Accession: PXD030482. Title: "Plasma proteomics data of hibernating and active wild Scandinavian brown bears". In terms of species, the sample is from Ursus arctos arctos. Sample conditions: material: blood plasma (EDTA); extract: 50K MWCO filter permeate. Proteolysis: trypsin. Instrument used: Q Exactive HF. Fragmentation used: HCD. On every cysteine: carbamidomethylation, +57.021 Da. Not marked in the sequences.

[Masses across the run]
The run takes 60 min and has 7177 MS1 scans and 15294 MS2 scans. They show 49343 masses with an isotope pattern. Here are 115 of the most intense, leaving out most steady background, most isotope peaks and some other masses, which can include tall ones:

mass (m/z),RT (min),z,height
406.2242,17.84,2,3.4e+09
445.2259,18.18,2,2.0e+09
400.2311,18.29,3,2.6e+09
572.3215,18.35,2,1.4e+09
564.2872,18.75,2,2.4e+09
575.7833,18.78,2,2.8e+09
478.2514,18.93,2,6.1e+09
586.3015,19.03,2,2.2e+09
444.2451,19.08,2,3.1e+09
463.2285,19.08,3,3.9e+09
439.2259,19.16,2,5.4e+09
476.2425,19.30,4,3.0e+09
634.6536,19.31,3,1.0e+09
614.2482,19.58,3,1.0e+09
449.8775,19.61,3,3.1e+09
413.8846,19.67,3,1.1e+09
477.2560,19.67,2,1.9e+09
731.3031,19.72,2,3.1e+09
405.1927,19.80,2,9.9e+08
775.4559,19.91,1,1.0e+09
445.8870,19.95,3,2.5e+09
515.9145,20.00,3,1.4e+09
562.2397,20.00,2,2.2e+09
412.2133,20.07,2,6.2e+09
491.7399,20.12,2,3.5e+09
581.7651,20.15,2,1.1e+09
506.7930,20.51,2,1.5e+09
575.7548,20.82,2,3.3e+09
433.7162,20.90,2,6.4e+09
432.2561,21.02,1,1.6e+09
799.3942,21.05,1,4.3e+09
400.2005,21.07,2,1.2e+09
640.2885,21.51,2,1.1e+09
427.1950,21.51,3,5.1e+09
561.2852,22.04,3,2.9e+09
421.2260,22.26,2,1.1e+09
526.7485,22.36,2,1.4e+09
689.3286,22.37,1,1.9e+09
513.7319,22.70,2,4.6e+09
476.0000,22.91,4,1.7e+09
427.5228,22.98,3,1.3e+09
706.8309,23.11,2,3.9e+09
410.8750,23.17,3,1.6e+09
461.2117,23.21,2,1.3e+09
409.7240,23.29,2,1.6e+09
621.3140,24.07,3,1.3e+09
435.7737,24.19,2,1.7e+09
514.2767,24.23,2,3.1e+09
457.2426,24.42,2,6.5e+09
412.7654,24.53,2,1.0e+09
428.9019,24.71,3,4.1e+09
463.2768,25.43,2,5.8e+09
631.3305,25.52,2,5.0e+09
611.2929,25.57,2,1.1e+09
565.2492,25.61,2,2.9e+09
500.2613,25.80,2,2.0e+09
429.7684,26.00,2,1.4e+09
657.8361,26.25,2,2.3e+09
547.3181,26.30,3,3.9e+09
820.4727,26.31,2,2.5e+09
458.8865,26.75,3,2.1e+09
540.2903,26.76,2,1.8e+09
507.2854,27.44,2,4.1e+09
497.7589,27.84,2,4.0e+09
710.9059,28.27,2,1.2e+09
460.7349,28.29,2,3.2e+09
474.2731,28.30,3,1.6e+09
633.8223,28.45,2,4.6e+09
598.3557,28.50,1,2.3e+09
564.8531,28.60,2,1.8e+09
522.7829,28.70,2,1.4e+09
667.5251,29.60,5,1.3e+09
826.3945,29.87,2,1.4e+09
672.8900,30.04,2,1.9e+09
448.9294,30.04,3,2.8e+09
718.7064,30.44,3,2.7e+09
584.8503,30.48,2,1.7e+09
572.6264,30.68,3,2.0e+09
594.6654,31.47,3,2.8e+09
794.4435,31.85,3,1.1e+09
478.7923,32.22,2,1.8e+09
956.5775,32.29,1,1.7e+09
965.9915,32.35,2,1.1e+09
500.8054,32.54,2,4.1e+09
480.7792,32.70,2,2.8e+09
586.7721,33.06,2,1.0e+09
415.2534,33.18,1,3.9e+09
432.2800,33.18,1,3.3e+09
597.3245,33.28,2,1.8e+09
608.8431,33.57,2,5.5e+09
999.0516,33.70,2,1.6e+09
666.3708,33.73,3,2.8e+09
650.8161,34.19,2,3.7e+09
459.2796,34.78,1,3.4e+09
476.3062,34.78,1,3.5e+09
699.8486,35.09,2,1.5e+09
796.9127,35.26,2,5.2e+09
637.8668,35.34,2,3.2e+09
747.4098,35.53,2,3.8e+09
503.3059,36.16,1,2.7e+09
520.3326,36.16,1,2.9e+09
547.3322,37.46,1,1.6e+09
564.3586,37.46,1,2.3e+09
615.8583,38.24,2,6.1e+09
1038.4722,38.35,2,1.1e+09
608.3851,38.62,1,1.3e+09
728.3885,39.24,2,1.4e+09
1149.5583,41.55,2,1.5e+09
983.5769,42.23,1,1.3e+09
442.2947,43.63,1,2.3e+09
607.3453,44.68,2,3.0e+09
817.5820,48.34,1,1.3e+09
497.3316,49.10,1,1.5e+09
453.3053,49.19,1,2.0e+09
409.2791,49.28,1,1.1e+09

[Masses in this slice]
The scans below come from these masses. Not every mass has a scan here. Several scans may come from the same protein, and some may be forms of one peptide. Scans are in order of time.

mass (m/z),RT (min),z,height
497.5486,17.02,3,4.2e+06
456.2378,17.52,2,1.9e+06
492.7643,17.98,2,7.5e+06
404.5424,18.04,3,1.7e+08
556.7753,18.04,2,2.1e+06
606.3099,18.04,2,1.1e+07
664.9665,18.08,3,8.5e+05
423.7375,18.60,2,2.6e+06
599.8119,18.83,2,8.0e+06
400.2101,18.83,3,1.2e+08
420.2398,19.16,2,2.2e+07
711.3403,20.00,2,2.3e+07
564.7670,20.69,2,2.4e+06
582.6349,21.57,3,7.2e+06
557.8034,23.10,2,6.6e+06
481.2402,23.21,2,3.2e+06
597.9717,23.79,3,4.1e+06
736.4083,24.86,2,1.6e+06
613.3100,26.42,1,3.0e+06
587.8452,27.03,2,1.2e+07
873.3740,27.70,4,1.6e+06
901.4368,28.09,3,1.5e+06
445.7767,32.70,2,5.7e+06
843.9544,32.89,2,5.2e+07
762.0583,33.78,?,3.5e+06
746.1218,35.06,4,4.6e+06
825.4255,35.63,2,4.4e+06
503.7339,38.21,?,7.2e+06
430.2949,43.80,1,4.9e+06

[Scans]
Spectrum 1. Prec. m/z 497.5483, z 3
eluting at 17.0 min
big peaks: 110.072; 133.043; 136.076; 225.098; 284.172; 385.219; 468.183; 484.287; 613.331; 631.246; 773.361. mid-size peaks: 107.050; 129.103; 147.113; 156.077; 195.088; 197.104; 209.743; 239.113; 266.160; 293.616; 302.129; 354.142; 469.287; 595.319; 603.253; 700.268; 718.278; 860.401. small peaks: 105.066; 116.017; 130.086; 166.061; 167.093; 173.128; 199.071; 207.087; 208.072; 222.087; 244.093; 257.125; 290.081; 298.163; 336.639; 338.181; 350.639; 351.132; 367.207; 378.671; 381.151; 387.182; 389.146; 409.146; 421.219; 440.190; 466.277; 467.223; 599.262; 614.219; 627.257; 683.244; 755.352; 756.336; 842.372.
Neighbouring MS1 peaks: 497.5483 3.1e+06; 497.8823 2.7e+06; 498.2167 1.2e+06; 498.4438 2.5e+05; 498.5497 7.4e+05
Ranked matches: {"SHENYSCEVTHK": 0.99}
Protein: Ig-like domain-containing protein (A0A452TS12, Ursus maritimus)
Ions assigned: 110.072 is imm(H) | 129.103 is y1-H2O | 130.086 is y1-NH3 | 133.043 is imm(C(cam)) | 136.076 is imm(Y) | 147.113 is y1 | 197.104 is a2 | 207.087 is b2-H2O | 225.098 is b2 | 239.113 is TH internal | 244.093 is EN internal | 266.160 is y2-H2O | 284.172 is y2 | 290.081 is CE internal | 298.163 is y5-H2O^2+ | 338.181 is VTH internal | 350.639 is b6-H2O^2+ | 351.132 is b6-NH3^2+ | 354.142 is b3 | 367.207 is y3-H2O | 378.671 is y6-NH3^2+ | 381.151 is HEN internal | 385.219 is y3 | 387.182 is y6^2+ | 389.146 is CEV internal | 440.190 is a4 | 466.277 is y4-H2O | 467.223 is EVTH internal | 468.183 is b4 | 484.287 is y4 | 595.319 is y5-H2O | 603.253 is a5 | 613.331 is y5 | 614.219 is b5-NH3 | 631.246 is b5 | 700.268 is b6-H2O | 718.278 is b6 | 755.352 is y6-H2O | 756.336 is y6-NH3 | 773.361 is y6 | 860.401 is y7

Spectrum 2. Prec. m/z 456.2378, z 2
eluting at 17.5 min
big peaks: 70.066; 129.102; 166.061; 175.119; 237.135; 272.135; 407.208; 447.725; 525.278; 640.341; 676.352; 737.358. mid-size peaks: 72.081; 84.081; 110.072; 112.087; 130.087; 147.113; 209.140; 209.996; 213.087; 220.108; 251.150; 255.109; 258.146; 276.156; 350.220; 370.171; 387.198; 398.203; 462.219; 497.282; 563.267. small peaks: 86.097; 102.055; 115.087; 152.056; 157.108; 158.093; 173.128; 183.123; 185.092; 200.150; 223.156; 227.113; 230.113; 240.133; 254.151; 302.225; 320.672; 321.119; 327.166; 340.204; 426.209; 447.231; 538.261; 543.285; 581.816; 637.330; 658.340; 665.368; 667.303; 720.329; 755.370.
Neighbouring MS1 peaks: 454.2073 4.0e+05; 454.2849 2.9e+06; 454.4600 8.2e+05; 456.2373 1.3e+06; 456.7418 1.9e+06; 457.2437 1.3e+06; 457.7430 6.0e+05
Ranked matches: {"RDPGVPDR": 0.99}
Protein: Ig-like domain-containing protein (A0A452TS12, Ursus maritimus)
Ions assigned: 70.066 is imm(P) | 72.081 is imm(V) | 112.087 is imm(R-NH3) | 157.108 is y1-H2O | 158.093 is y1-NH3 | 175.119 is y1 | 185.092 is DP-CO internal | 213.087 is DP internal | 254.151 is PGV internal | 255.109 is b2-NH3 | 272.135 is b2 | 320.672 is y6^2+ | 370.171 is y3-NH3 | 387.198 is y3 | 426.209 is b4 | 447.231 is p-H2O^2+ | 447.725 is p-NH3^2+ | 497.282 is a5 | 525.278 is b5 | 543.285 is y5 | 640.341 is y6 | 720.329 is b7-NH3 | 737.358 is b7 | 755.370 is y7

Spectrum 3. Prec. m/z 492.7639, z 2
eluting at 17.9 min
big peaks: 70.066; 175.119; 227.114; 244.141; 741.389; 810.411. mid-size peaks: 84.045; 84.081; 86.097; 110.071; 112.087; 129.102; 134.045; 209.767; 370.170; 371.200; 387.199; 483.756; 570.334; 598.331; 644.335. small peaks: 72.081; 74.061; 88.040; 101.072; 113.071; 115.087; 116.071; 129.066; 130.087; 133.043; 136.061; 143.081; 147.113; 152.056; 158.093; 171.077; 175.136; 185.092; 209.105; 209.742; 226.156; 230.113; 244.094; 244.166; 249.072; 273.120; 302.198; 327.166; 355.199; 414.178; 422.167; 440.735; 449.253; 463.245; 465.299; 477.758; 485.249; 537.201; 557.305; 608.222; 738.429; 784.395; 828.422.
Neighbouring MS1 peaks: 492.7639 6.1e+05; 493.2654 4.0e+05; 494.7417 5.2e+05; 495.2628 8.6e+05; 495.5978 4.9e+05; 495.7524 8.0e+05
Ranked matches: {"SRPSGIPDR": 0.99}
Protein: Ig-like domain-containing protein (A0A452RJI3, Ursus americanus)
Ions assigned: 70.066 is imm(P) | 86.097 is imm(L/I) | 88.040 is imm(D) | 112.087 is imm(R-NH3) | 158.093 is y1-NH3 | 175.119 is y1 | 185.092 is PS internal | 227.114 is b2-NH3 | 244.141 is b2 | 273.120 is y2-NH3 | 355.199 is PSGI internal | 370.170 is y3-NH3 | 371.200 is y7^2+ | 387.199 is y3 | 440.735 is y8-NH3^2+ | 449.253 is y8^2+ | 483.756 is p-H2O^2+ | 485.249 is b5 | 557.305 is y5 | 570.334 is a6 | 598.331 is b6 | 644.335 is y6 | 741.389 is y7 | 810.411 is b8

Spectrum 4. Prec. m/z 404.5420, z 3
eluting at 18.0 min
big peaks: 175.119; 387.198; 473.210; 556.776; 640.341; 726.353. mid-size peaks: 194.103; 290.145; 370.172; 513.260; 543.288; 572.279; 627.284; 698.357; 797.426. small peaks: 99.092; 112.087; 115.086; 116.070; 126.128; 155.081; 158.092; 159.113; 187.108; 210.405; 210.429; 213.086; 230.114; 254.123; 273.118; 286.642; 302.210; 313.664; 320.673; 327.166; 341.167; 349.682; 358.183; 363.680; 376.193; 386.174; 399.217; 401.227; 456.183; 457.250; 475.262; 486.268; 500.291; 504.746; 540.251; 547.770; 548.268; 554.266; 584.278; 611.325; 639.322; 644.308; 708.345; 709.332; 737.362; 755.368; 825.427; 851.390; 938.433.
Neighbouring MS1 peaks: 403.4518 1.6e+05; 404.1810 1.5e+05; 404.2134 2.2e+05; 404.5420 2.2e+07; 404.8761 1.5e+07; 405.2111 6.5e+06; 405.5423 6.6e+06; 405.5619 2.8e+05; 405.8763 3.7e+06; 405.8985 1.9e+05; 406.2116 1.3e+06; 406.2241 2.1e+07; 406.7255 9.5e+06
Relative to scan 2, the neutral mass is about 300.14 Da heavier. Recurring here: scan 2's y1, y3, y5, y6, y6^2+ and y7. Shifted by that mass: that scan's b2 to 572.279 (b5 here), b4 to 726.353 (b7 here), b5 to 825.427 (b8 here).
Ranked matches: {"VSNRDPGVPDR": 0.99}
Protein: Ig-like domain-containing protein (A0A452TS12, Ursus maritimus)
Ions assigned: 112.087 is imm(R-NH3) | 155.081 is PG internal | 158.092 is y1-NH3 | 159.113 is a2 | 175.119 is y1 | 187.108 is b2 | 194.103 is y3^2+ | 213.086 is DP internal | 273.118 is y2-NH3 | 286.642 is b5^2+ | 290.145 is y2 | 320.673 is y6^2+ | 358.183 is SNR internal | 363.680 is b7^2+ | 370.172 is y3-NH3 | 387.198 is y3 | 457.250 is b4 | 473.210 is SNRD internal | 486.268 is y4 | 504.746 is y9-NH3^2+ | 513.260 is y9^2+ | 543.288 is y5 | 547.770 is y10-H2O^2+ | 548.268 is y10-NH3^2+ | 554.266 is b5-H2O | 556.776 is y10^2+ | 572.279 is b5 | 640.341 is y6 | 698.357 is a7 | 708.345 is b7-H2O | 709.332 is b7-NH3 | 726.353 is b7 | 737.362 is y7-H2O | 755.368 is y7 | 797.426 is a8 | 825.427 is b8

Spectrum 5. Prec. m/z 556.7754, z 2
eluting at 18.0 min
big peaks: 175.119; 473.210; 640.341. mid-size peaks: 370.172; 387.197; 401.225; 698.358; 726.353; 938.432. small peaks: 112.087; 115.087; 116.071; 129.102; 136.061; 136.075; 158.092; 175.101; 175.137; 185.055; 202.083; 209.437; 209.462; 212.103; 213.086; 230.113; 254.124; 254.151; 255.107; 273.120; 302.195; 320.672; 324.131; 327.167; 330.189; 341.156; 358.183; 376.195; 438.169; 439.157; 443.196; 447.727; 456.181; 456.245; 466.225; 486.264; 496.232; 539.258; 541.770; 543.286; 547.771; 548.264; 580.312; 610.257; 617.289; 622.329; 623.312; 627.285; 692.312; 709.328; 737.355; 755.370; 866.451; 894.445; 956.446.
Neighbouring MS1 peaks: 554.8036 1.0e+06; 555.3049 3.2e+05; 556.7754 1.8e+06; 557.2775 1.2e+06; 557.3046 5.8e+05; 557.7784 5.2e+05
Compared with scan 4, this peptide measures about 99.07 Da lighter. The two peak together, so the shorter may have broken off the longer in the ion source. Recurring here: that scan's y1, y3, y4, y5, y6, y6^2+ and y7. Shifted by that mass: that scan's b4 to 358.183 (b3 here), b5 to 473.210 (b4 here), b7 to 627.285 (b6 here), b8 to 726.353 (b7 here).
Ranked matches: {"SNRDPGVPDR": 0.99}
Protein: Ig-like domain-containing protein (A0A452TS12, Ursus maritimus)
Ions assigned: 112.087 is imm(R-NH3) | 158.092 is y1-NH3 | 175.119 is y1 | 185.055 is b2-NH3 | 202.083 is b2 | 213.086 is DP internal | 254.151 is PGV internal | 273.120 is y2-NH3 | 320.672 is y6^2+ | 330.189 is a3 | 341.156 is b3-NH3 | 358.183 is b3 | 370.172 is y3-NH3 | 387.197 is y3 | 447.727 is y8-NH3^2+ | 456.181 is b4-NH3 | 456.245 is y8^2+ | 473.210 is b4 | 486.264 is y4 | 543.286 is y5 | 547.771 is p-H2O^2+ | 548.264 is p-NH3^2+ | 610.257 is b6-NH3 | 622.329 is y6-H2O | 623.312 is y6-NH3 | 627.285 is b6 | 640.341 is y6 | 698.358 is a7 | 709.328 is b7-NH3 | 726.353 is b7 | 737.355 is y7-H2O | 755.370 is y7 | 894.445 is y8-NH3 | 938.432 is b9

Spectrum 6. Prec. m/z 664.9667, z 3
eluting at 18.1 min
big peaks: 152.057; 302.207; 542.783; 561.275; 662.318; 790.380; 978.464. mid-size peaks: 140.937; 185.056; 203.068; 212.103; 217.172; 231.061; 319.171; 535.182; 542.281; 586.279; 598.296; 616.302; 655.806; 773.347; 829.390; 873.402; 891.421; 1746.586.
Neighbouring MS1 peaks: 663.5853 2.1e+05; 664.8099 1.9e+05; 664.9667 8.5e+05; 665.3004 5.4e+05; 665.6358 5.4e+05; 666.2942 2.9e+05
Ranked matches: {"DDLGKGGNEESTQTGNAGSR": 0.90}
Protein: Superoxide dismutase [Cu-Zn] (SOD1, A0A452QYE4, Ursus americanus)
Ions assigned: 203.068 is a2 | 231.061 is b2 | 319.171 is y3 | 561.275 is y6 | 586.279 is b6 | 662.318 is y7 | 773.347 is y8-NH3 | 790.380 is y8 | 873.402 is y9-H2O | 891.421 is y9 | 978.464 is y10

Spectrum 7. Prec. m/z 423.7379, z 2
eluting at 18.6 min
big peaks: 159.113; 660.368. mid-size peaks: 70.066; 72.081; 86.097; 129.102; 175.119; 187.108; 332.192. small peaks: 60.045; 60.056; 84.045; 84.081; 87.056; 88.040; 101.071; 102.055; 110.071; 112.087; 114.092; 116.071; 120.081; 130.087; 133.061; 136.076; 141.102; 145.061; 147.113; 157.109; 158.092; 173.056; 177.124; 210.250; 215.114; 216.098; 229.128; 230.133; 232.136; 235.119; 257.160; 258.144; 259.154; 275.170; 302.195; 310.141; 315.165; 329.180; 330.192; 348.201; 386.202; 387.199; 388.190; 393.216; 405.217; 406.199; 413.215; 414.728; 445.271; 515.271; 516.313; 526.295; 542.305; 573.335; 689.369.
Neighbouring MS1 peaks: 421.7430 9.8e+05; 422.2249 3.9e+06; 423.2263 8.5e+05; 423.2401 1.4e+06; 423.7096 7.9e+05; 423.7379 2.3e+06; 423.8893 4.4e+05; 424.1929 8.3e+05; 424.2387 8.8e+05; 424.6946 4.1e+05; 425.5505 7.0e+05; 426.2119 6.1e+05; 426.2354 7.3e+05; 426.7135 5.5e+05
Ranked matches: {"SVSGALGQK": 0.99}
Protein: Ig-like domain-containing protein (A0A452R3D9, Ursus americanus)
Ions assigned: 60.045 is a1 | 72.081 is imm(V) | 84.045 is imm(Q-NH3) | 84.081 is imm(K-NH3) | 86.097 is imm(L/I) | 101.071 is imm(Q) | 129.102 is y1-H2O | 130.087 is y1-NH3 | 145.061 is SG internal | 147.113 is y1 | 159.113 is a2 | 187.108 is b2 | 216.098 is SGA internal | 257.160 is y2-H2O | 258.144 is y2-NH3 | 275.170 is y2 | 315.165 is y3-NH3 | 329.180 is SGAL internal | 332.192 is y3 | 414.728 is p-H2O^2+ | 445.271 is y4 | 516.313 is y5 | 573.335 is y6 | 660.368 is y7

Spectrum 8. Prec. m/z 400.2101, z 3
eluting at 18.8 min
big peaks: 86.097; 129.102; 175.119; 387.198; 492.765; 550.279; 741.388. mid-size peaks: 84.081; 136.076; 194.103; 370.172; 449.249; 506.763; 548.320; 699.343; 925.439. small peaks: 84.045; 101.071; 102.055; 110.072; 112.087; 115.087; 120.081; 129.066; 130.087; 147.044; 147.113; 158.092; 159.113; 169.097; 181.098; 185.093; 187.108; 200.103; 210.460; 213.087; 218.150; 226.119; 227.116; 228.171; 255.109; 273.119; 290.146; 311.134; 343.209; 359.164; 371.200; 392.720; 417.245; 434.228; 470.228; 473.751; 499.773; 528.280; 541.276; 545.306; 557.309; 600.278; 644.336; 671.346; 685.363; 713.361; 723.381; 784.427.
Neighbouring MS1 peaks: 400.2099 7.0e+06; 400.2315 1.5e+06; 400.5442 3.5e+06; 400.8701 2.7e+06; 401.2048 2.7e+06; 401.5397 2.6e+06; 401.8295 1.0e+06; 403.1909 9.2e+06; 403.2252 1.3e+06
Relative to scan 3, this peptide measures about 214.10 Da heavier. Shared peaks include that scan's y1, y3, y5, y6, y7, y7^2+ and y8^2+. Moved by the same mass: scan 3's b5 to 699.343 (b7 here).
Ranked matches: {"VSS(fo)RPSGIPDR": 0.85, "VS(fo)SRPSGIPDR": 0.05}
The peaks do not settle the modification site.
Protein: Ig-like domain-containing protein (A0A452RJI3, Ursus americanus)
Ions assigned under the best match: 86.097 is imm(L/I) | 112.087 is imm(R-NH3) | 158.092 is y1-NH3 | 159.113 is a2 | 169.097 is b2-H2O | 175.119 is y1 | 185.093 is PS internal | 187.108 is b2 | 194.103 is y3^2+ | 213.087 is PD internal | 273.119 is y2-NH3 | 290.146 is y2 | 370.172 is y3-NH3 | 371.200 is y7^2+ | 387.198 is y3 | 449.249 is y8^2+ | 506.763 is y9^2+ | 541.276 is y10-H2O^2+ | 550.279 is y10^2+ | 557.309 is y5 | 644.336 is y6 | 671.346 is a7 | 699.343 is b7 | 723.381 is y7-H2O | 741.388 is y7

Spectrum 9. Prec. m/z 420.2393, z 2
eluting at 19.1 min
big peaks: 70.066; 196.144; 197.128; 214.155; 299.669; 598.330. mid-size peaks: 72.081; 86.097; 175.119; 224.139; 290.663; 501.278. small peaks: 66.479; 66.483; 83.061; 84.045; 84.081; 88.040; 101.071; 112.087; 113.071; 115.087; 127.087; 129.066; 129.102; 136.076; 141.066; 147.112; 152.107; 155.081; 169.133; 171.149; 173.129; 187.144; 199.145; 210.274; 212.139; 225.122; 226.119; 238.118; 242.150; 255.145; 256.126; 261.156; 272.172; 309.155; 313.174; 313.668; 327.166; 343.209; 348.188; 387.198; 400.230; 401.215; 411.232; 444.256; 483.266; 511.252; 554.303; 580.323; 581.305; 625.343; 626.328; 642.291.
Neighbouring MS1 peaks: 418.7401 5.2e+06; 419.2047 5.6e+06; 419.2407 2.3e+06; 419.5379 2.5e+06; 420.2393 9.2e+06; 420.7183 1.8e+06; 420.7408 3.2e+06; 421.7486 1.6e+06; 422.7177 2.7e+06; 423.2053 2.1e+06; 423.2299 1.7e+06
Ranked matches: {"QLPGTAPR": 0.99}
Protein: Ig-like domain-containing protein (A0A452R3D9, Ursus americanus)
Ions assigned: 70.066 is imm(P) | 84.045 is imm(Q-NH3) | 86.097 is imm(L/I) | 101.071 is a1 | 112.087 is imm(R-NH3) | 127.087 is PG-CO internal | 155.081 is PG internal | 175.119 is y1 | 214.155 is a2 | 224.139 is b2-H2O | 225.122 is b2-NH3 | 242.150 is b2 | 255.145 is y2-NH3 | 272.172 is y2 | 290.663 is y6-H2O^2+ | 299.669 is y6^2+ | 327.166 is PGTA internal | 343.209 is y3 | 411.232 is p-H2O^2+ | 444.256 is y4 | 483.266 is y5-H2O | 501.278 is y5 | 580.323 is y6-H2O | 581.305 is y6-NH3 | 598.330 is y6

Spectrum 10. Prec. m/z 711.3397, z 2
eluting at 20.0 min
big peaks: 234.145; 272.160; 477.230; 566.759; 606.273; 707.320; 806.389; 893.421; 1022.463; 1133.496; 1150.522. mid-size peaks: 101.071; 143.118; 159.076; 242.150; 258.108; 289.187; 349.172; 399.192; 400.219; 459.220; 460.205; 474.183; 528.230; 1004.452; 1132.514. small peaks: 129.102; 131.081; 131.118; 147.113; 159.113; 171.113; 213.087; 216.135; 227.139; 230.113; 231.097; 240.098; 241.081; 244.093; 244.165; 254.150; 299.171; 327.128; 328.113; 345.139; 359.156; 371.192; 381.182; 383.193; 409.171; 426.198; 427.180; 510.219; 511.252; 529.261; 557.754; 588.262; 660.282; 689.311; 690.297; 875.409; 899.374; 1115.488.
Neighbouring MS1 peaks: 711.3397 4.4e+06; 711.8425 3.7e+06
Ranked matches: {"TGIQESVTEQDSK": 0.99}
Protein: Ig-like domain-containing protein (A0A452TS12, Ursus maritimus)
Ions assigned: 101.071 is imm(Q) | 129.102 is y1-H2O | 131.081 is a2 | 143.118 is GI-CO internal | 147.113 is y1 | 159.076 is b2 | 171.113 is GI internal | 213.087 is TE-H2O internal | 216.135 is y2-H2O | 230.113 is QE-CO internal | 231.097 is TE internal | 234.145 is y2 | 240.098 is QE-H2O internal | 242.150 is IQ internal | 244.093 is QD internal | 244.165 is a3 | 254.150 is b3-H2O | 258.108 is QE internal | 272.160 is b3 | 299.171 is GIQ internal | 327.128 is QES-H2O internal | 345.139 is QES internal | 349.172 is y3 | 359.156 is TEQ internal | 371.192 is IQE internal | 383.193 is b4-NH3 | 400.219 is b4 | 459.220 is y4-H2O | 460.205 is y4-NH3 | 474.183 is TEQD internal | 477.230 is y4 | 511.252 is b5-H2O | 529.261 is b5 | 566.759 is y10-H2O^2+ | 588.262 is y5-H2O | 606.273 is y5 | 689.311 is y6-H2O | 690.297 is y6-NH3 | 707.320 is y6 | 806.389 is y7 | 875.409 is y8-H2O | 893.421 is y8 | 1004.452 is y9-H2O | 1022.463 is y9 | 1132.514 is y10-H2O | 1133.496 is y10-NH3 | 1150.522 is y10

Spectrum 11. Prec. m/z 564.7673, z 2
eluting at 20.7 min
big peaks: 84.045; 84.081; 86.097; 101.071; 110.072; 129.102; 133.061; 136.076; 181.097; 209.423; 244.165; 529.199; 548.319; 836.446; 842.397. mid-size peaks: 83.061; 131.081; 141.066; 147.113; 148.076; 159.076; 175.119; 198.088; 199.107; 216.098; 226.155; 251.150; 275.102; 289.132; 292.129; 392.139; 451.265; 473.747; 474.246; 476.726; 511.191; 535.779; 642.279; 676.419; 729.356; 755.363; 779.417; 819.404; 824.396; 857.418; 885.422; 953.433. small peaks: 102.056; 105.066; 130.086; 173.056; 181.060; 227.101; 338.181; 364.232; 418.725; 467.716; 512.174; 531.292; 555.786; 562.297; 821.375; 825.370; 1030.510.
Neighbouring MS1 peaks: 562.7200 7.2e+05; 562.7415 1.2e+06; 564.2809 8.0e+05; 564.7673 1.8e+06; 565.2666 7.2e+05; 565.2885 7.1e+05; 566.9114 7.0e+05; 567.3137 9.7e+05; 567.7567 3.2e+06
Ranked matches: {"ASQSLLHSDGN": 0.99}
Protein: Ig-like domain-containing protein (A0A452R8G6, Ursus americanus)
Ions assigned: 84.045 is imm(Q-NH3) | 86.097 is imm(L/I) | 101.071 is imm(Q) | 110.072 is imm(H) | 131.081 is a2 | 133.061 is y1 | 141.066 is b2-H2O | 159.076 is b2 | 173.056 is y2-NH3 | 338.181 is LHS internal | 364.232 is LLH internal | 392.139 is y4 | 451.265 is SLLH internal | 476.726 is y9-H2O^2+ | 511.191 is y5-H2O | 512.174 is y5-NH3 | 529.199 is y5 | 642.279 is y6 | 755.363 is y7 | 824.396 is y8-H2O | 825.370 is y8-NH3 | 842.397 is y8 | 953.433 is y9-NH3

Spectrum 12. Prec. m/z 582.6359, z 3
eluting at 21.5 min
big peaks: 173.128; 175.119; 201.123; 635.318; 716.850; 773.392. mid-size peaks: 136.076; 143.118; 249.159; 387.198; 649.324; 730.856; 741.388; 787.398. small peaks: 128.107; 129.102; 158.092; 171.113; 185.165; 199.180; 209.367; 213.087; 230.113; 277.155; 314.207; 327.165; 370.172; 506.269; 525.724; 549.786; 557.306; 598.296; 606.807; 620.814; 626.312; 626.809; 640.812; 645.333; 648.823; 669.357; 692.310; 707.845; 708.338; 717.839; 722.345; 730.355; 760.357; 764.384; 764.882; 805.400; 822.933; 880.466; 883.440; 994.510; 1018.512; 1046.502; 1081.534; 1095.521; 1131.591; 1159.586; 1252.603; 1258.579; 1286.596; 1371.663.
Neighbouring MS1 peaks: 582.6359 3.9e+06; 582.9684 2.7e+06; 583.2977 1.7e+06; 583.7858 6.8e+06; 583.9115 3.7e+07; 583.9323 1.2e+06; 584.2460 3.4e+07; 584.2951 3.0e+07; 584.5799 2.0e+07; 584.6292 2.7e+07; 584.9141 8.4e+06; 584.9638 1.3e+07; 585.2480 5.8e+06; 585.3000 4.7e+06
Ranked matches: {"TVIYGNSNRPSGIPDR": 0.99}
Protein: a variant or close relative of Ig-like domain-containing protein (A0A452R3D9, Ursus americanus)
Ions assigned: 136.076 is imm(Y) | 143.118 is GI-CO internal | 158.092 is y1-NH3 | 171.113 is GI internal | 173.128 is a2 | 175.119 is y1 | 201.123 is b2 | 213.087 is PD internal | 249.159 is IY-CO internal | 277.155 is IY internal | 314.207 is b3 | 370.172 is y3-NH3 | 387.198 is y3 | 506.269 is y9^2+ | 549.786 is y10^2+ | 557.306 is y5 | 598.296 is y11-NH3^2+ | 606.807 is y11^2+ | 626.312 is y12-H2O^2+ | 626.809 is y12-NH3^2+ | 635.318 is y12^2+ | 707.845 is y13-H2O^2+ | 708.338 is y13-NH3^2+ | 716.850 is y13^2+ | 741.388 is y7 | 764.384 is y14-H2O^2+ | 764.882 is y14-NH3^2+ | 773.392 is y14^2+ | 822.933 is y15^2+ | 880.466 is y8-NH3 | 994.510 is y9-NH3 | 1081.534 is y10-NH3 | 1252.603 is y12-NH3

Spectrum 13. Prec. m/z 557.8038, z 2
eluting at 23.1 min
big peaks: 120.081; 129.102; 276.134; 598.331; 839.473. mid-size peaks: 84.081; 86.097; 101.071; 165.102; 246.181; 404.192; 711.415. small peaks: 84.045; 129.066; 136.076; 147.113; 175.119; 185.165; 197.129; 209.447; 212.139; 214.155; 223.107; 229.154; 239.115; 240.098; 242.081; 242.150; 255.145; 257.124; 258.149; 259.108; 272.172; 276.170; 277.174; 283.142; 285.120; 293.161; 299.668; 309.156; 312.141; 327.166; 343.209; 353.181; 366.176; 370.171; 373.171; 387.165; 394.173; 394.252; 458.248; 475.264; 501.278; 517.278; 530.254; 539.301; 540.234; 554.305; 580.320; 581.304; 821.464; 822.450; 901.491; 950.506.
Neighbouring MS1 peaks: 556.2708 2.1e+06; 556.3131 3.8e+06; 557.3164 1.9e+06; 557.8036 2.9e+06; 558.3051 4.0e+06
Compared with scan 9, the neutral mass is about 275.13 Da heavier. Recurring here: that scan's y1, y2, y3, y5, y6 and y6^2+. Shifted by that mass: that scan's b2 to 517.278 (b4 here).
Ranked matches: {"FQQLPGTAPR": 0.99}
Protein: Ig-like domain-containing protein (A0A452R3D9, Ursus americanus)
Ions assigned: 84.045 is imm(Q-NH3) | 86.097 is imm(L/I) | 101.071 is imm(Q) | 120.081 is imm(F) | 175.119 is y1 | 214.155 is QL-CO internal | 242.150 is QL internal | 255.145 is y2-NH3 | 257.124 is QQ internal | 259.108 is b2-NH3 | 272.172 is y2 | 276.134 is b2 | 299.668 is y6^2+ | 327.166 is PGTA internal | 343.209 is y3 | 387.165 is b3-NH3 | 404.192 is b3 | 475.264 is y9-H2O^2+ | 501.278 is y5 | 517.278 is b4 | 580.320 is y6-H2O | 581.304 is y6-NH3 | 598.331 is y6 | 711.415 is y7 | 821.464 is y8-H2O | 822.450 is y8-NH3 | 839.473 is y8 | 950.506 is y9-NH3

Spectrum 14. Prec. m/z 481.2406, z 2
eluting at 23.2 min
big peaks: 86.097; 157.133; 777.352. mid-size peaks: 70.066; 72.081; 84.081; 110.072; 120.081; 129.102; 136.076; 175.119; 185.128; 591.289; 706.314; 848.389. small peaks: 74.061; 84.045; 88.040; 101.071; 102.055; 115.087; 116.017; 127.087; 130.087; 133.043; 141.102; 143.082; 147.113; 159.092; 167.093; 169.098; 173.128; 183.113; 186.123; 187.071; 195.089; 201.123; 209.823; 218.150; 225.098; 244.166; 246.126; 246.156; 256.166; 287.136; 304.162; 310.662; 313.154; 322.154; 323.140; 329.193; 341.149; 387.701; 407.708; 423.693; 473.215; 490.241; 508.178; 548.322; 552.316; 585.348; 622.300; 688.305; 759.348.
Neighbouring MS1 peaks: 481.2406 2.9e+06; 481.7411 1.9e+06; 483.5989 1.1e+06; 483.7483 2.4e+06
Ranked matches: {"LAADTWER": 0.99}
Protein: Proline-rich acidic protein 1 isoform X1 (PRAP1, A0A384BP22, Ursus maritimus)
Ions assigned: 74.061 is imm(T) | 84.045 is imm(E-H2O) | 86.097 is imm(L/I) | 88.040 is imm(D) | 102.055 is imm(E) | 115.087 is AA-CO internal | 143.082 is AA internal | 157.133 is a2 | 159.092 is imm(W) | 175.119 is y1 | 185.128 is b2 | 187.071 is AD internal | 256.166 is b3 | 287.136 is y2-NH3 | 304.162 is y2 | 473.215 is y3-NH3 | 490.241 is y3 | 591.289 is y4 | 688.305 is y5-H2O | 706.314 is y5 | 759.348 is y6-H2O | 777.352 is y6 | 848.389 is y7

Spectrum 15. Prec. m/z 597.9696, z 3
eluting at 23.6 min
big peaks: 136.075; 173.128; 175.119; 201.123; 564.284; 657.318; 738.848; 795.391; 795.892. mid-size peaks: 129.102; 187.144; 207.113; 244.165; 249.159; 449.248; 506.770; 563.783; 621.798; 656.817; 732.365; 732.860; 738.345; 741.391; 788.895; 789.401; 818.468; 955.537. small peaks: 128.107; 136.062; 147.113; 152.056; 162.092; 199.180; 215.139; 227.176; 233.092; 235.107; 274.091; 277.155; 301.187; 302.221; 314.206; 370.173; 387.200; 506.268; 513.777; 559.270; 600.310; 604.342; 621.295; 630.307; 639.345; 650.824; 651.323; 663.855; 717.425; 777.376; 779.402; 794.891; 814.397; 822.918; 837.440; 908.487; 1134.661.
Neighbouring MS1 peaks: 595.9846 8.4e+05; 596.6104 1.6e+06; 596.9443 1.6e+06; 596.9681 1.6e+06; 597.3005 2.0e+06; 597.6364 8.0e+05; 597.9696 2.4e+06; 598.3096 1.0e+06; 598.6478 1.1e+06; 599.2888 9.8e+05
Ranked matches: {"FSGSSSGNLHTLTISGAR": 0.40, "none of these": 0.60}
Ions assigned: 175.119 is y1 | 207.113 is a2 | 235.107 is b2 | 604.342 is y6 | 663.855 is y13^2+ | 717.425 is y7 | 779.402 is y16^2+ | 818.468 is y8 | 822.918 is y17^2+ | 955.537 is y9

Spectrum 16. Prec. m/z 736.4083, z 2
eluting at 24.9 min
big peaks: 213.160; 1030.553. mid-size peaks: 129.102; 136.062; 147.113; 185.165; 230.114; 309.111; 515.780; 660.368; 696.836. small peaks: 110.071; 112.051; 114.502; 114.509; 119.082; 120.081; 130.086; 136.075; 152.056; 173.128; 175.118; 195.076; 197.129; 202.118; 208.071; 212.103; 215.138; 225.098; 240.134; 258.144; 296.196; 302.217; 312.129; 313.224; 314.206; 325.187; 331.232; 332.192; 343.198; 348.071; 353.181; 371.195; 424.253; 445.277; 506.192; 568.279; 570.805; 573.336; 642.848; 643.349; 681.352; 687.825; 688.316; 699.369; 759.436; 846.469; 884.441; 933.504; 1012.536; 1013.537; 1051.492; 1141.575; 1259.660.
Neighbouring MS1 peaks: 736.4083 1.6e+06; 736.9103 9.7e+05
Relative to scan 7, this peptide measures about 625.34 Da heavier. Shared peaks include that scan's y1, y3, y4, y6 and y7.
Ranked matches: {"VLTQPSSVSGALGQK": 0.99}
Protein: Ig-like domain-containing protein (A0A452R3D9, Ursus americanus)
Ions assigned: 129.102 is y1-H2O | 130.086 is y1-NH3 | 147.113 is y1 | 185.165 is a2 | 197.129 is LT-H2O internal | 202.118 is TQ-CO internal | 212.103 is TQ-H2O internal | 213.160 is b2 | 215.138 is LT internal | 230.114 is TQ internal | 258.144 is y2-NH3 | 296.196 is b3-H2O | 314.206 is b3 | 325.187 is LTQ-H2O internal | 332.192 is y3 | 343.198 is LTQ internal | 371.195 is PSSV internal | 424.253 is b4-H2O | 445.277 is y4 | 515.780 is y11^2+ | 570.805 is y12-H2O^2+ | 573.336 is y6 | 660.368 is y7 | 759.436 is y8 | 846.469 is y9 | 933.504 is y10 | 1012.536 is y11-H2O | 1030.553 is y11 | 1141.575 is y12-NH3 | 1259.660 is y13

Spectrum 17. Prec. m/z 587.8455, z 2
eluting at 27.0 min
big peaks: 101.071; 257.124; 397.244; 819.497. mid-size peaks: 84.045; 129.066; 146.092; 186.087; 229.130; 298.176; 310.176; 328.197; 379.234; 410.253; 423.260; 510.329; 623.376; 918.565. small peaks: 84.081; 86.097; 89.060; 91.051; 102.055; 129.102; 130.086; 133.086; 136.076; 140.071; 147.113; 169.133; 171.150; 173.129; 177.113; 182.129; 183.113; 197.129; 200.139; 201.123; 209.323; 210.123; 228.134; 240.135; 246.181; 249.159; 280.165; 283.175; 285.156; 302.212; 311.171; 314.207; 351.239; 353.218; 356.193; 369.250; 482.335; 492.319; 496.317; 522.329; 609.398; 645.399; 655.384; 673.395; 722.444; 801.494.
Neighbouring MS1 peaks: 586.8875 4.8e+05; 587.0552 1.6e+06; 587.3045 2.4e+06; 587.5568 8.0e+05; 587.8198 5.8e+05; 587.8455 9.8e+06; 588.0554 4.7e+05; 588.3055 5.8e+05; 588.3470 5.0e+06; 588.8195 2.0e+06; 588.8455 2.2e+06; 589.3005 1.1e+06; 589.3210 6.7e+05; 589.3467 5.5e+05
Ranked matches: {"AGQVPVTVIYK": 0.99}
Protein: Immunoglobulin V-set domain-containing protein (A0A452QCG7, Ursus americanus)
Ions assigned: 84.045 is imm(Q-NH3) | 84.081 is imm(K-NH3) | 86.097 is imm(L/I) | 101.071 is a2 | 129.066 is b2 | 129.102 is y1-H2O | 130.086 is y1-NH3 | 136.076 is imm(Y) | 147.113 is y1 | 169.133 is VP-CO internal | 173.129 is VT-CO internal | 183.113 is VT-H2O internal | 186.087 is GQ internal | 197.129 is VP internal | 200.139 is QV-CO internal | 201.123 is VT internal | 228.134 is QV internal | 229.130 is a3 | 257.124 is b3 | 280.165 is PVT-H2O internal | 285.156 is GQV internal | 298.176 is PVT internal | 310.176 is y2 | 314.207 is TVI internal | 328.197 is a4 | 356.193 is b4 | 397.244 is VPVT internal | 410.253 is y7^2+ | 423.260 is y3 | 510.329 is PVTVI internal | 522.329 is y4 | 623.376 is y5 | 673.395 is PVTVIY internal | 722.444 is y6 | 801.494 is y7-H2O | 819.497 is y7 | 918.565 is y8

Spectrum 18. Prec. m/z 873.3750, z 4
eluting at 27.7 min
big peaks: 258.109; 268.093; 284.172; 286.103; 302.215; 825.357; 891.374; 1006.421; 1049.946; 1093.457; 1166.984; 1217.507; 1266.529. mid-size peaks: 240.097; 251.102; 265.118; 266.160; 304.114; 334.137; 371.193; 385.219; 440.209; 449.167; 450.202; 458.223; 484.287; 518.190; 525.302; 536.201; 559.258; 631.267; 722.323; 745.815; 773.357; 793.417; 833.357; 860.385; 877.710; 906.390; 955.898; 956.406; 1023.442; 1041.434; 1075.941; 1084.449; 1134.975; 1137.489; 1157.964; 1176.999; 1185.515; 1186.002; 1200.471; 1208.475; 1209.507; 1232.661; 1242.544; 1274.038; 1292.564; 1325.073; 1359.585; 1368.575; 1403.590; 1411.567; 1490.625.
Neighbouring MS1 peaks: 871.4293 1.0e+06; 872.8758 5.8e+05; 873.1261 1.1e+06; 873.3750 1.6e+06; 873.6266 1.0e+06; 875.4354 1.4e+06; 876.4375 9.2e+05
Ranked matches: {"DSTYSLSSTLTM(ox)SSTEYQSHENYSCEVTHK isolated at M+2": 0.99}
Protein: Ig-like domain-containing protein (A0A452TS12, Ursus maritimus)
Ions assigned: 251.102 is YS internal | 265.118 is TY internal | 266.160 is y2-H2O | 284.172 is y2 | 286.103 is b3-H2O | 304.114 is b3 | 385.219 is y3 | 449.167 is b4-H2O | 484.287 is y4 | 536.201 is b5-H2O | 745.815 is y12^2+ | 773.357 is y6 | 860.385 is y7 | 891.374 is y14^2+ | 955.898 is y15^2+ | 956.406 is y15^2+ 13C | 1006.421 is y16^2+ | 1023.442 is y8 | 1041.434 is y17-NH3^2+ | 1049.946 is y17^2+ | 1084.449 is y18-H2O^2+ | 1093.457 is y18^2+ | 1134.975 is y19-CH4SO^2+ | 1137.489 is y9 | 1157.964 is y19-H2O^2+ | 1166.984 is y19^2+ | 1208.475 is y20-H2O^2+ | 1217.507 is y20^2+ | 1266.529 is y10 | 1274.038 is y21^2+ | 1359.585 is y23-NH3^2+ | 1403.590 is y11 | 1490.625 is y12

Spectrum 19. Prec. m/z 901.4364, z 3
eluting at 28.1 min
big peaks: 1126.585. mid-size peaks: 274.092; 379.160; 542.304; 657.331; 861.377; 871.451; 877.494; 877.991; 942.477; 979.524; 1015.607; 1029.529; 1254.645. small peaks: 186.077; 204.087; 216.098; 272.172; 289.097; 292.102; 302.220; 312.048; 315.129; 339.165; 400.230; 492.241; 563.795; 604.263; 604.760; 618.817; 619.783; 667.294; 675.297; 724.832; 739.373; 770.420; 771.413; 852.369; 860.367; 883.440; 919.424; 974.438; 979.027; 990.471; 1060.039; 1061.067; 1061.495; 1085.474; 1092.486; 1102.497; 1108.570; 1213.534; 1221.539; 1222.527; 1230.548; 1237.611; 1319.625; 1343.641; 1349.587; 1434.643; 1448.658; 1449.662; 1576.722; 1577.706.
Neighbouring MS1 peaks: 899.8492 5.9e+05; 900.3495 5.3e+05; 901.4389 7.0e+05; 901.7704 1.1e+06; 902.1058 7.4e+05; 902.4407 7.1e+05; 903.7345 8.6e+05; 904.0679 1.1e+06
Ranked matches: {"AADGPDAALHAACQVQPSATLDAAQPR": 0.99}
Protein: Superoxide dismutase [Cu-Zn] (SOD3, A0A452R3E5, Ursus americanus)
Ions assigned: 272.172 is y2 | 289.097 is CQ internal | 315.129 is b4 | 400.230 is y3 | 542.304 is y5 | 563.795 is y11^2+ | 618.817 is y12-H2O^2+ | 657.331 is y6 | 675.297 is b14^2+ | 724.832 is b15^2+ | 770.420 is y7 | 883.440 is y17-H2O^2+ | 919.424 is b10 | 990.471 is b11 | 1029.529 is y10 | 1061.495 is b12 | 1108.570 is y11-H2O | 1126.585 is y11 | 1221.539 is b13 | 1237.611 is y12-NH3 | 1254.645 is y12 | 1349.587 is b14 | 1448.658 is b15 | 1449.662 is b15 13C | 1576.722 is b16

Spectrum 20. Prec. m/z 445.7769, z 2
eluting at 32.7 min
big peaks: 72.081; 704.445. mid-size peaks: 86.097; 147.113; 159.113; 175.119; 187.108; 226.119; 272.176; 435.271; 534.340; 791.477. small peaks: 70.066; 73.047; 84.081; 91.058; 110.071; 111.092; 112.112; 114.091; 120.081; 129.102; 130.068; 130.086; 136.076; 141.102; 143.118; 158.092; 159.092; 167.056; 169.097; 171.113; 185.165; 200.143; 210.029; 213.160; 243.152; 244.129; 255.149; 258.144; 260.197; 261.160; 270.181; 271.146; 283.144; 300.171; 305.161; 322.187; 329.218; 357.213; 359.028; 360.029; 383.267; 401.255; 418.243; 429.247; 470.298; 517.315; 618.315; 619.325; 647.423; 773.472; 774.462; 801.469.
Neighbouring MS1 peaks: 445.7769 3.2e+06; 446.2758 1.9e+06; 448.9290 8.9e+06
Ranked matches: {"VSGLVLFR": 0.99}
Protein: Superoxide dismutase [Cu-Zn] (SOD3, A0A452R3E5, Ursus americanus)
Ions assigned: 72.081 is imm(V) | 86.097 is imm(L/I) | 120.081 is imm(F) | 143.118 is GL-CO internal | 158.092 is y1-NH3 | 159.113 is a2 | 169.097 is b2-H2O | 171.113 is GL internal | 175.119 is y1 | 185.165 is LV-CO internal | 187.108 is b2 | 213.160 is LV internal | 226.119 is b3-H2O | 244.129 is b3 | 258.144 is SGL internal | 261.160 is LF internal | 270.181 is GLV internal | 305.161 is y2-NH3 | 322.187 is y2 | 329.218 is a4 | 357.213 is b4 | 383.267 is GLVL internal | 418.243 is y3-NH3 | 435.271 is y3 | 517.315 is y4-NH3 | 534.340 is y4 | 647.423 is y5 | 704.445 is y6 | 773.472 is y7-H2O | 791.477 is y7

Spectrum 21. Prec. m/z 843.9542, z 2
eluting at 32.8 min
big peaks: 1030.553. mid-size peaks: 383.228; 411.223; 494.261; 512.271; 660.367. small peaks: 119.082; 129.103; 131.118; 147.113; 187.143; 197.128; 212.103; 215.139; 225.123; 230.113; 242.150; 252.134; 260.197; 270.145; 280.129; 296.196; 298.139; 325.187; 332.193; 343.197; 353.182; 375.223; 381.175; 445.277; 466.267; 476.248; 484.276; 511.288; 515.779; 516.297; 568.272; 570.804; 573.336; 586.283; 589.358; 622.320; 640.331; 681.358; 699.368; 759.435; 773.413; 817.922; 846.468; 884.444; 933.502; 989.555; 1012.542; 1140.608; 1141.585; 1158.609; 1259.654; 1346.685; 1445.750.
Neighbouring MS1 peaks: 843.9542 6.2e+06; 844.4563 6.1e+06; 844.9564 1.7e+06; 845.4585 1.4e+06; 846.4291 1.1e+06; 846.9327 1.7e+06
Compared with scan 16, the neutral mass is about 215.09 Da heavier. The peaks in common include scan 16's y6, y7, y8, y9, y10, y11, y11^2+ and y13.
Ranked matches: {"QSVLTQPSSVSGALGQK": 0.99}
Protein: Ig-like domain-containing protein (A0A452R3D9, Ursus americanus)
Ions assigned: 129.103 is y1-H2O | 147.113 is y1 | 187.143 is LT-CO internal | 197.128 is LT-H2O internal | 212.103 is TQ-H2O internal | 215.139 is LT internal | 230.113 is TQ internal | 242.150 is GAL internal | 298.139 is b3-NH3 | 325.187 is LTQ-H2O internal | 332.193 is y3 | 343.197 is LTQ internal | 411.223 is b4-NH3 | 445.277 is y4 | 511.288 is b5-H2O | 512.271 is b5-NH3 | 515.779 is y11^2+ | 570.804 is y12-H2O^2+ | 573.336 is y6 | 640.331 is b6-NH3 | 660.367 is y7 | 759.435 is y8 | 846.468 is y9 | 933.502 is y10 | 1012.542 is y11-H2O | 1030.553 is y11 | 1140.608 is y12-H2O | 1141.585 is y12-NH3 | 1158.609 is y12 | 1259.654 is y13

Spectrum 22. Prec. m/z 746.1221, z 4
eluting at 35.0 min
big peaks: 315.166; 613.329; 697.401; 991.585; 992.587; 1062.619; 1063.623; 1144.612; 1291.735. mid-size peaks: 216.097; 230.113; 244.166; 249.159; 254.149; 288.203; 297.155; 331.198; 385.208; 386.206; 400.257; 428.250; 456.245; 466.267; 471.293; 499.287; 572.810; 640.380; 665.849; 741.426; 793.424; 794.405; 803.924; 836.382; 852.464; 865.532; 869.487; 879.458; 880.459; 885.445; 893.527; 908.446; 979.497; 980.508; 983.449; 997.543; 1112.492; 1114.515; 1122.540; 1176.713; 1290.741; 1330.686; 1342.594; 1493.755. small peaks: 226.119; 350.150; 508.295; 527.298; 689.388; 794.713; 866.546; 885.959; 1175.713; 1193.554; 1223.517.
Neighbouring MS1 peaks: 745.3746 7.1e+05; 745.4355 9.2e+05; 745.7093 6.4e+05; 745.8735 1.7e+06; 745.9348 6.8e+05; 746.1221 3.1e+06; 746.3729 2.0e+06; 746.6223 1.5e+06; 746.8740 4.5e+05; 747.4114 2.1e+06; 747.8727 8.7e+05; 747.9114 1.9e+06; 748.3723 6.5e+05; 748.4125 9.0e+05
Ranked matches: {"ASQSLLHSN(deam)GNTYLYWFQQKPGQSPK isolated at M+1": 0.75, "ASQSLLHSNGN(deam)TYLYWFQQKPGQSPK isolated at M+1": 0.15}
Protein: a variant or close relative of Ig-like domain-containing protein (A0A452TS12, Ursus maritimus)
Ions assigned under the best match: 244.166 is y2 | 331.198 is y3 | 572.810 is y10^2+ | 613.329 is y6 | 665.849 is y11^2+ | 741.426 is y7 | 803.924 is y13^2+ | 852.464 is y8-NH3 | 869.487 is y8 | 980.508 is y9-NH3 | 997.543 is y9 | 1122.540 is y19^2+ | 1144.612 is y10 | 1193.554 is b12-H2O | 1330.686 is y11 | 1493.755 is y12

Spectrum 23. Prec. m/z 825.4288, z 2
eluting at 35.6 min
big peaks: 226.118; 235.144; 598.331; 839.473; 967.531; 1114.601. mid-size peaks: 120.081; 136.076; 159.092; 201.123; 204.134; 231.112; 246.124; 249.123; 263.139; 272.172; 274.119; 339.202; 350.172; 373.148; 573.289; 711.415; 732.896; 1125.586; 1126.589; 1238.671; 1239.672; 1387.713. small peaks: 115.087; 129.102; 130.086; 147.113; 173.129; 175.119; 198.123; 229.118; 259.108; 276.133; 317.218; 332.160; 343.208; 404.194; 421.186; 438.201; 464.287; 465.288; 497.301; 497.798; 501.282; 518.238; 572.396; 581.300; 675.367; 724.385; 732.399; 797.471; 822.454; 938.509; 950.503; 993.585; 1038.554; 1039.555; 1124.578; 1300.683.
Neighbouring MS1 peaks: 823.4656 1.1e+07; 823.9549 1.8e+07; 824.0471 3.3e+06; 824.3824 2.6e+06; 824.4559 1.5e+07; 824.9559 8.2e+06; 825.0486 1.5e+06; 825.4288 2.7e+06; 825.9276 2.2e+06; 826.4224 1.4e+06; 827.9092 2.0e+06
Relative to scan 13, this peptide measures about 535.25 Da heavier. The peaks in common include that scan's y1, y2, y3, y5, y6, y7 and y8.
Ranked matches: {"YVSWFQQLPGTAPR": 0.99}
Protein: Ig-like domain-containing protein (A0A452R3D9, Ursus americanus)
Ions assigned: 120.081 is imm(F) | 136.076 is imm(Y) | 159.092 is imm(W) | 175.119 is y1 | 235.144 is a2 | 246.124 is SW-CO internal | 263.139 is b2 | 272.172 is y2 | 274.119 is SW internal | 276.133 is FQ internal | 332.160 is b3-H2O | 339.202 is QLP internal | 343.208 is y3 | 350.172 is b3 | 404.194 is FQQ internal | 421.186 is SWF internal | 501.282 is y5 | 518.238 is b4-H2O | 581.300 is y6-NH3 | 598.331 is y6 | 711.415 is y7 | 822.454 is y8-NH3 | 839.473 is y8 | 950.503 is y9-NH3 | 967.531 is y9 | 1114.601 is y10 | 1300.683 is y11 | 1387.713 is y12

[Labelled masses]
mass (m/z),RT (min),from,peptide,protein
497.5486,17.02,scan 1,SHENYSCEVTHK,Ig-like domain-containing protein (A0A452TS12)
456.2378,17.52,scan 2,RDPGVPDR,Ig-like domain-containing protein (A0A452TS12)
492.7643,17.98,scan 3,SRPSGIPDR,Ig-like domain-containing protein (A0A452RJI3)
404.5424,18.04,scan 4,VSNRDPGVPDR,Ig-like domain-containing protein (A0A452TS12)
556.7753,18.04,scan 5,SNRDPGVPDR,Ig-like domain-containing protein (A0A452TS12)
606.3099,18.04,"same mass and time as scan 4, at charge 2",VSNRDPGVPDR,Ig-like domain-containing protein (A0A452TS12)
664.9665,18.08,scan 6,DDLGKGGNEESTQTGNAGSR,SOD1
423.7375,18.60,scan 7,SVSGALGQK,Ig-like domain-containing protein (A0A452R3D9)
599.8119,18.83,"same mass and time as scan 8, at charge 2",VSS(fo)RPSGIPDR (site uncertain),Ig-like domain-containing protein (A0A452RJI3)
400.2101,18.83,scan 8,VSS(fo)RPSGIPDR (site uncertain),Ig-like domain-containing protein (A0A452RJI3)
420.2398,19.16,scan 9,QLPGTAPR,Ig-like domain-containing protein (A0A452R3D9)
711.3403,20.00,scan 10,TGIQESVTEQDSK,Ig-like domain-containing protein (A0A452TS12)
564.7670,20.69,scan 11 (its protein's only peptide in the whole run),ASQSLLHSDGN,Ig-like domain-containing protein (A0A452R8G6) (rests on one peptide)
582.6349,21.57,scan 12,TVIYGNSNRPSGIPDR,a variant or close relative of Ig-like domain-containing protein (A0A452R3D9)
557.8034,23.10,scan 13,FQQLPGTAPR,Ig-like domain-containing protein (A0A452R3D9)
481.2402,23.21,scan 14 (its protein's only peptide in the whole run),LAADTWER,PRAP1 (rests on one peptide)
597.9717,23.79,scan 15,FSGSSSGNLHTLTISGAR (only a guess),-
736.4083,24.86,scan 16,VLTQPSSVSGALGQK,Ig-like domain-containing protein (A0A452R3D9)
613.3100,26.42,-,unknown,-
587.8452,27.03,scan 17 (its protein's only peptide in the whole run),AGQVPVTVIYK,Immunoglobulin V-set domain-containing protein (A0A452QCG7) (rests on one peptide)
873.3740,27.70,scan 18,DSTYSLSSTLTM(ox)SSTEYQSHENYSCEVTHK isolated at M+2,Ig-like domain-containing protein (A0A452TS12)
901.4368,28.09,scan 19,AADGPDAALHAACQVQPSATLDAAQPR,SOD3
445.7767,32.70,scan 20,VSGLVLFR,SOD3
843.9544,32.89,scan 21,QSVLTQPSSVSGALGQK,Ig-like domain-containing protein (A0A452R3D9)
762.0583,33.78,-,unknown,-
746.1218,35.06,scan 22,ASQSLLHSN(deam)GNTYLYWFQQKPGQSPK isolated at M+1 (uncertain),a variant or close relative of Ig-like domain-containing protein (A0A452TS12)
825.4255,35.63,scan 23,YVSWFQQLPGTAPR,Ig-like domain-containing protein (A0A452R3D9)
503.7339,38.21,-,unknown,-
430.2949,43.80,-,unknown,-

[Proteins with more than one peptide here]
- Scans 1, 2, 4, 5, 10, 18 and 22: 7 peptides of Ig-like domain-containing protein (A0A452TS12, Ursus maritimus) or of its close relatives.
- Scans 3 and 8: 2 peptides of Ig-like domain-containing protein (A0A452RJI3, Ursus americanus). These scans cover residues 72-82 of its 154 residues.
- Scans 7, 9, 12, 13, 16, 21 and 23: 7 peptides of Ig-like domain-containing protein (A0A452R3D9, Ursus americanus) or of its close relatives.
- Scans 19 and 20: 2 peptides of Superoxide dismutase [Cu-Zn] (SOD3, A0A452R3E5, Ursus americanus). These scans cover residues 57-91 of its 247 residues.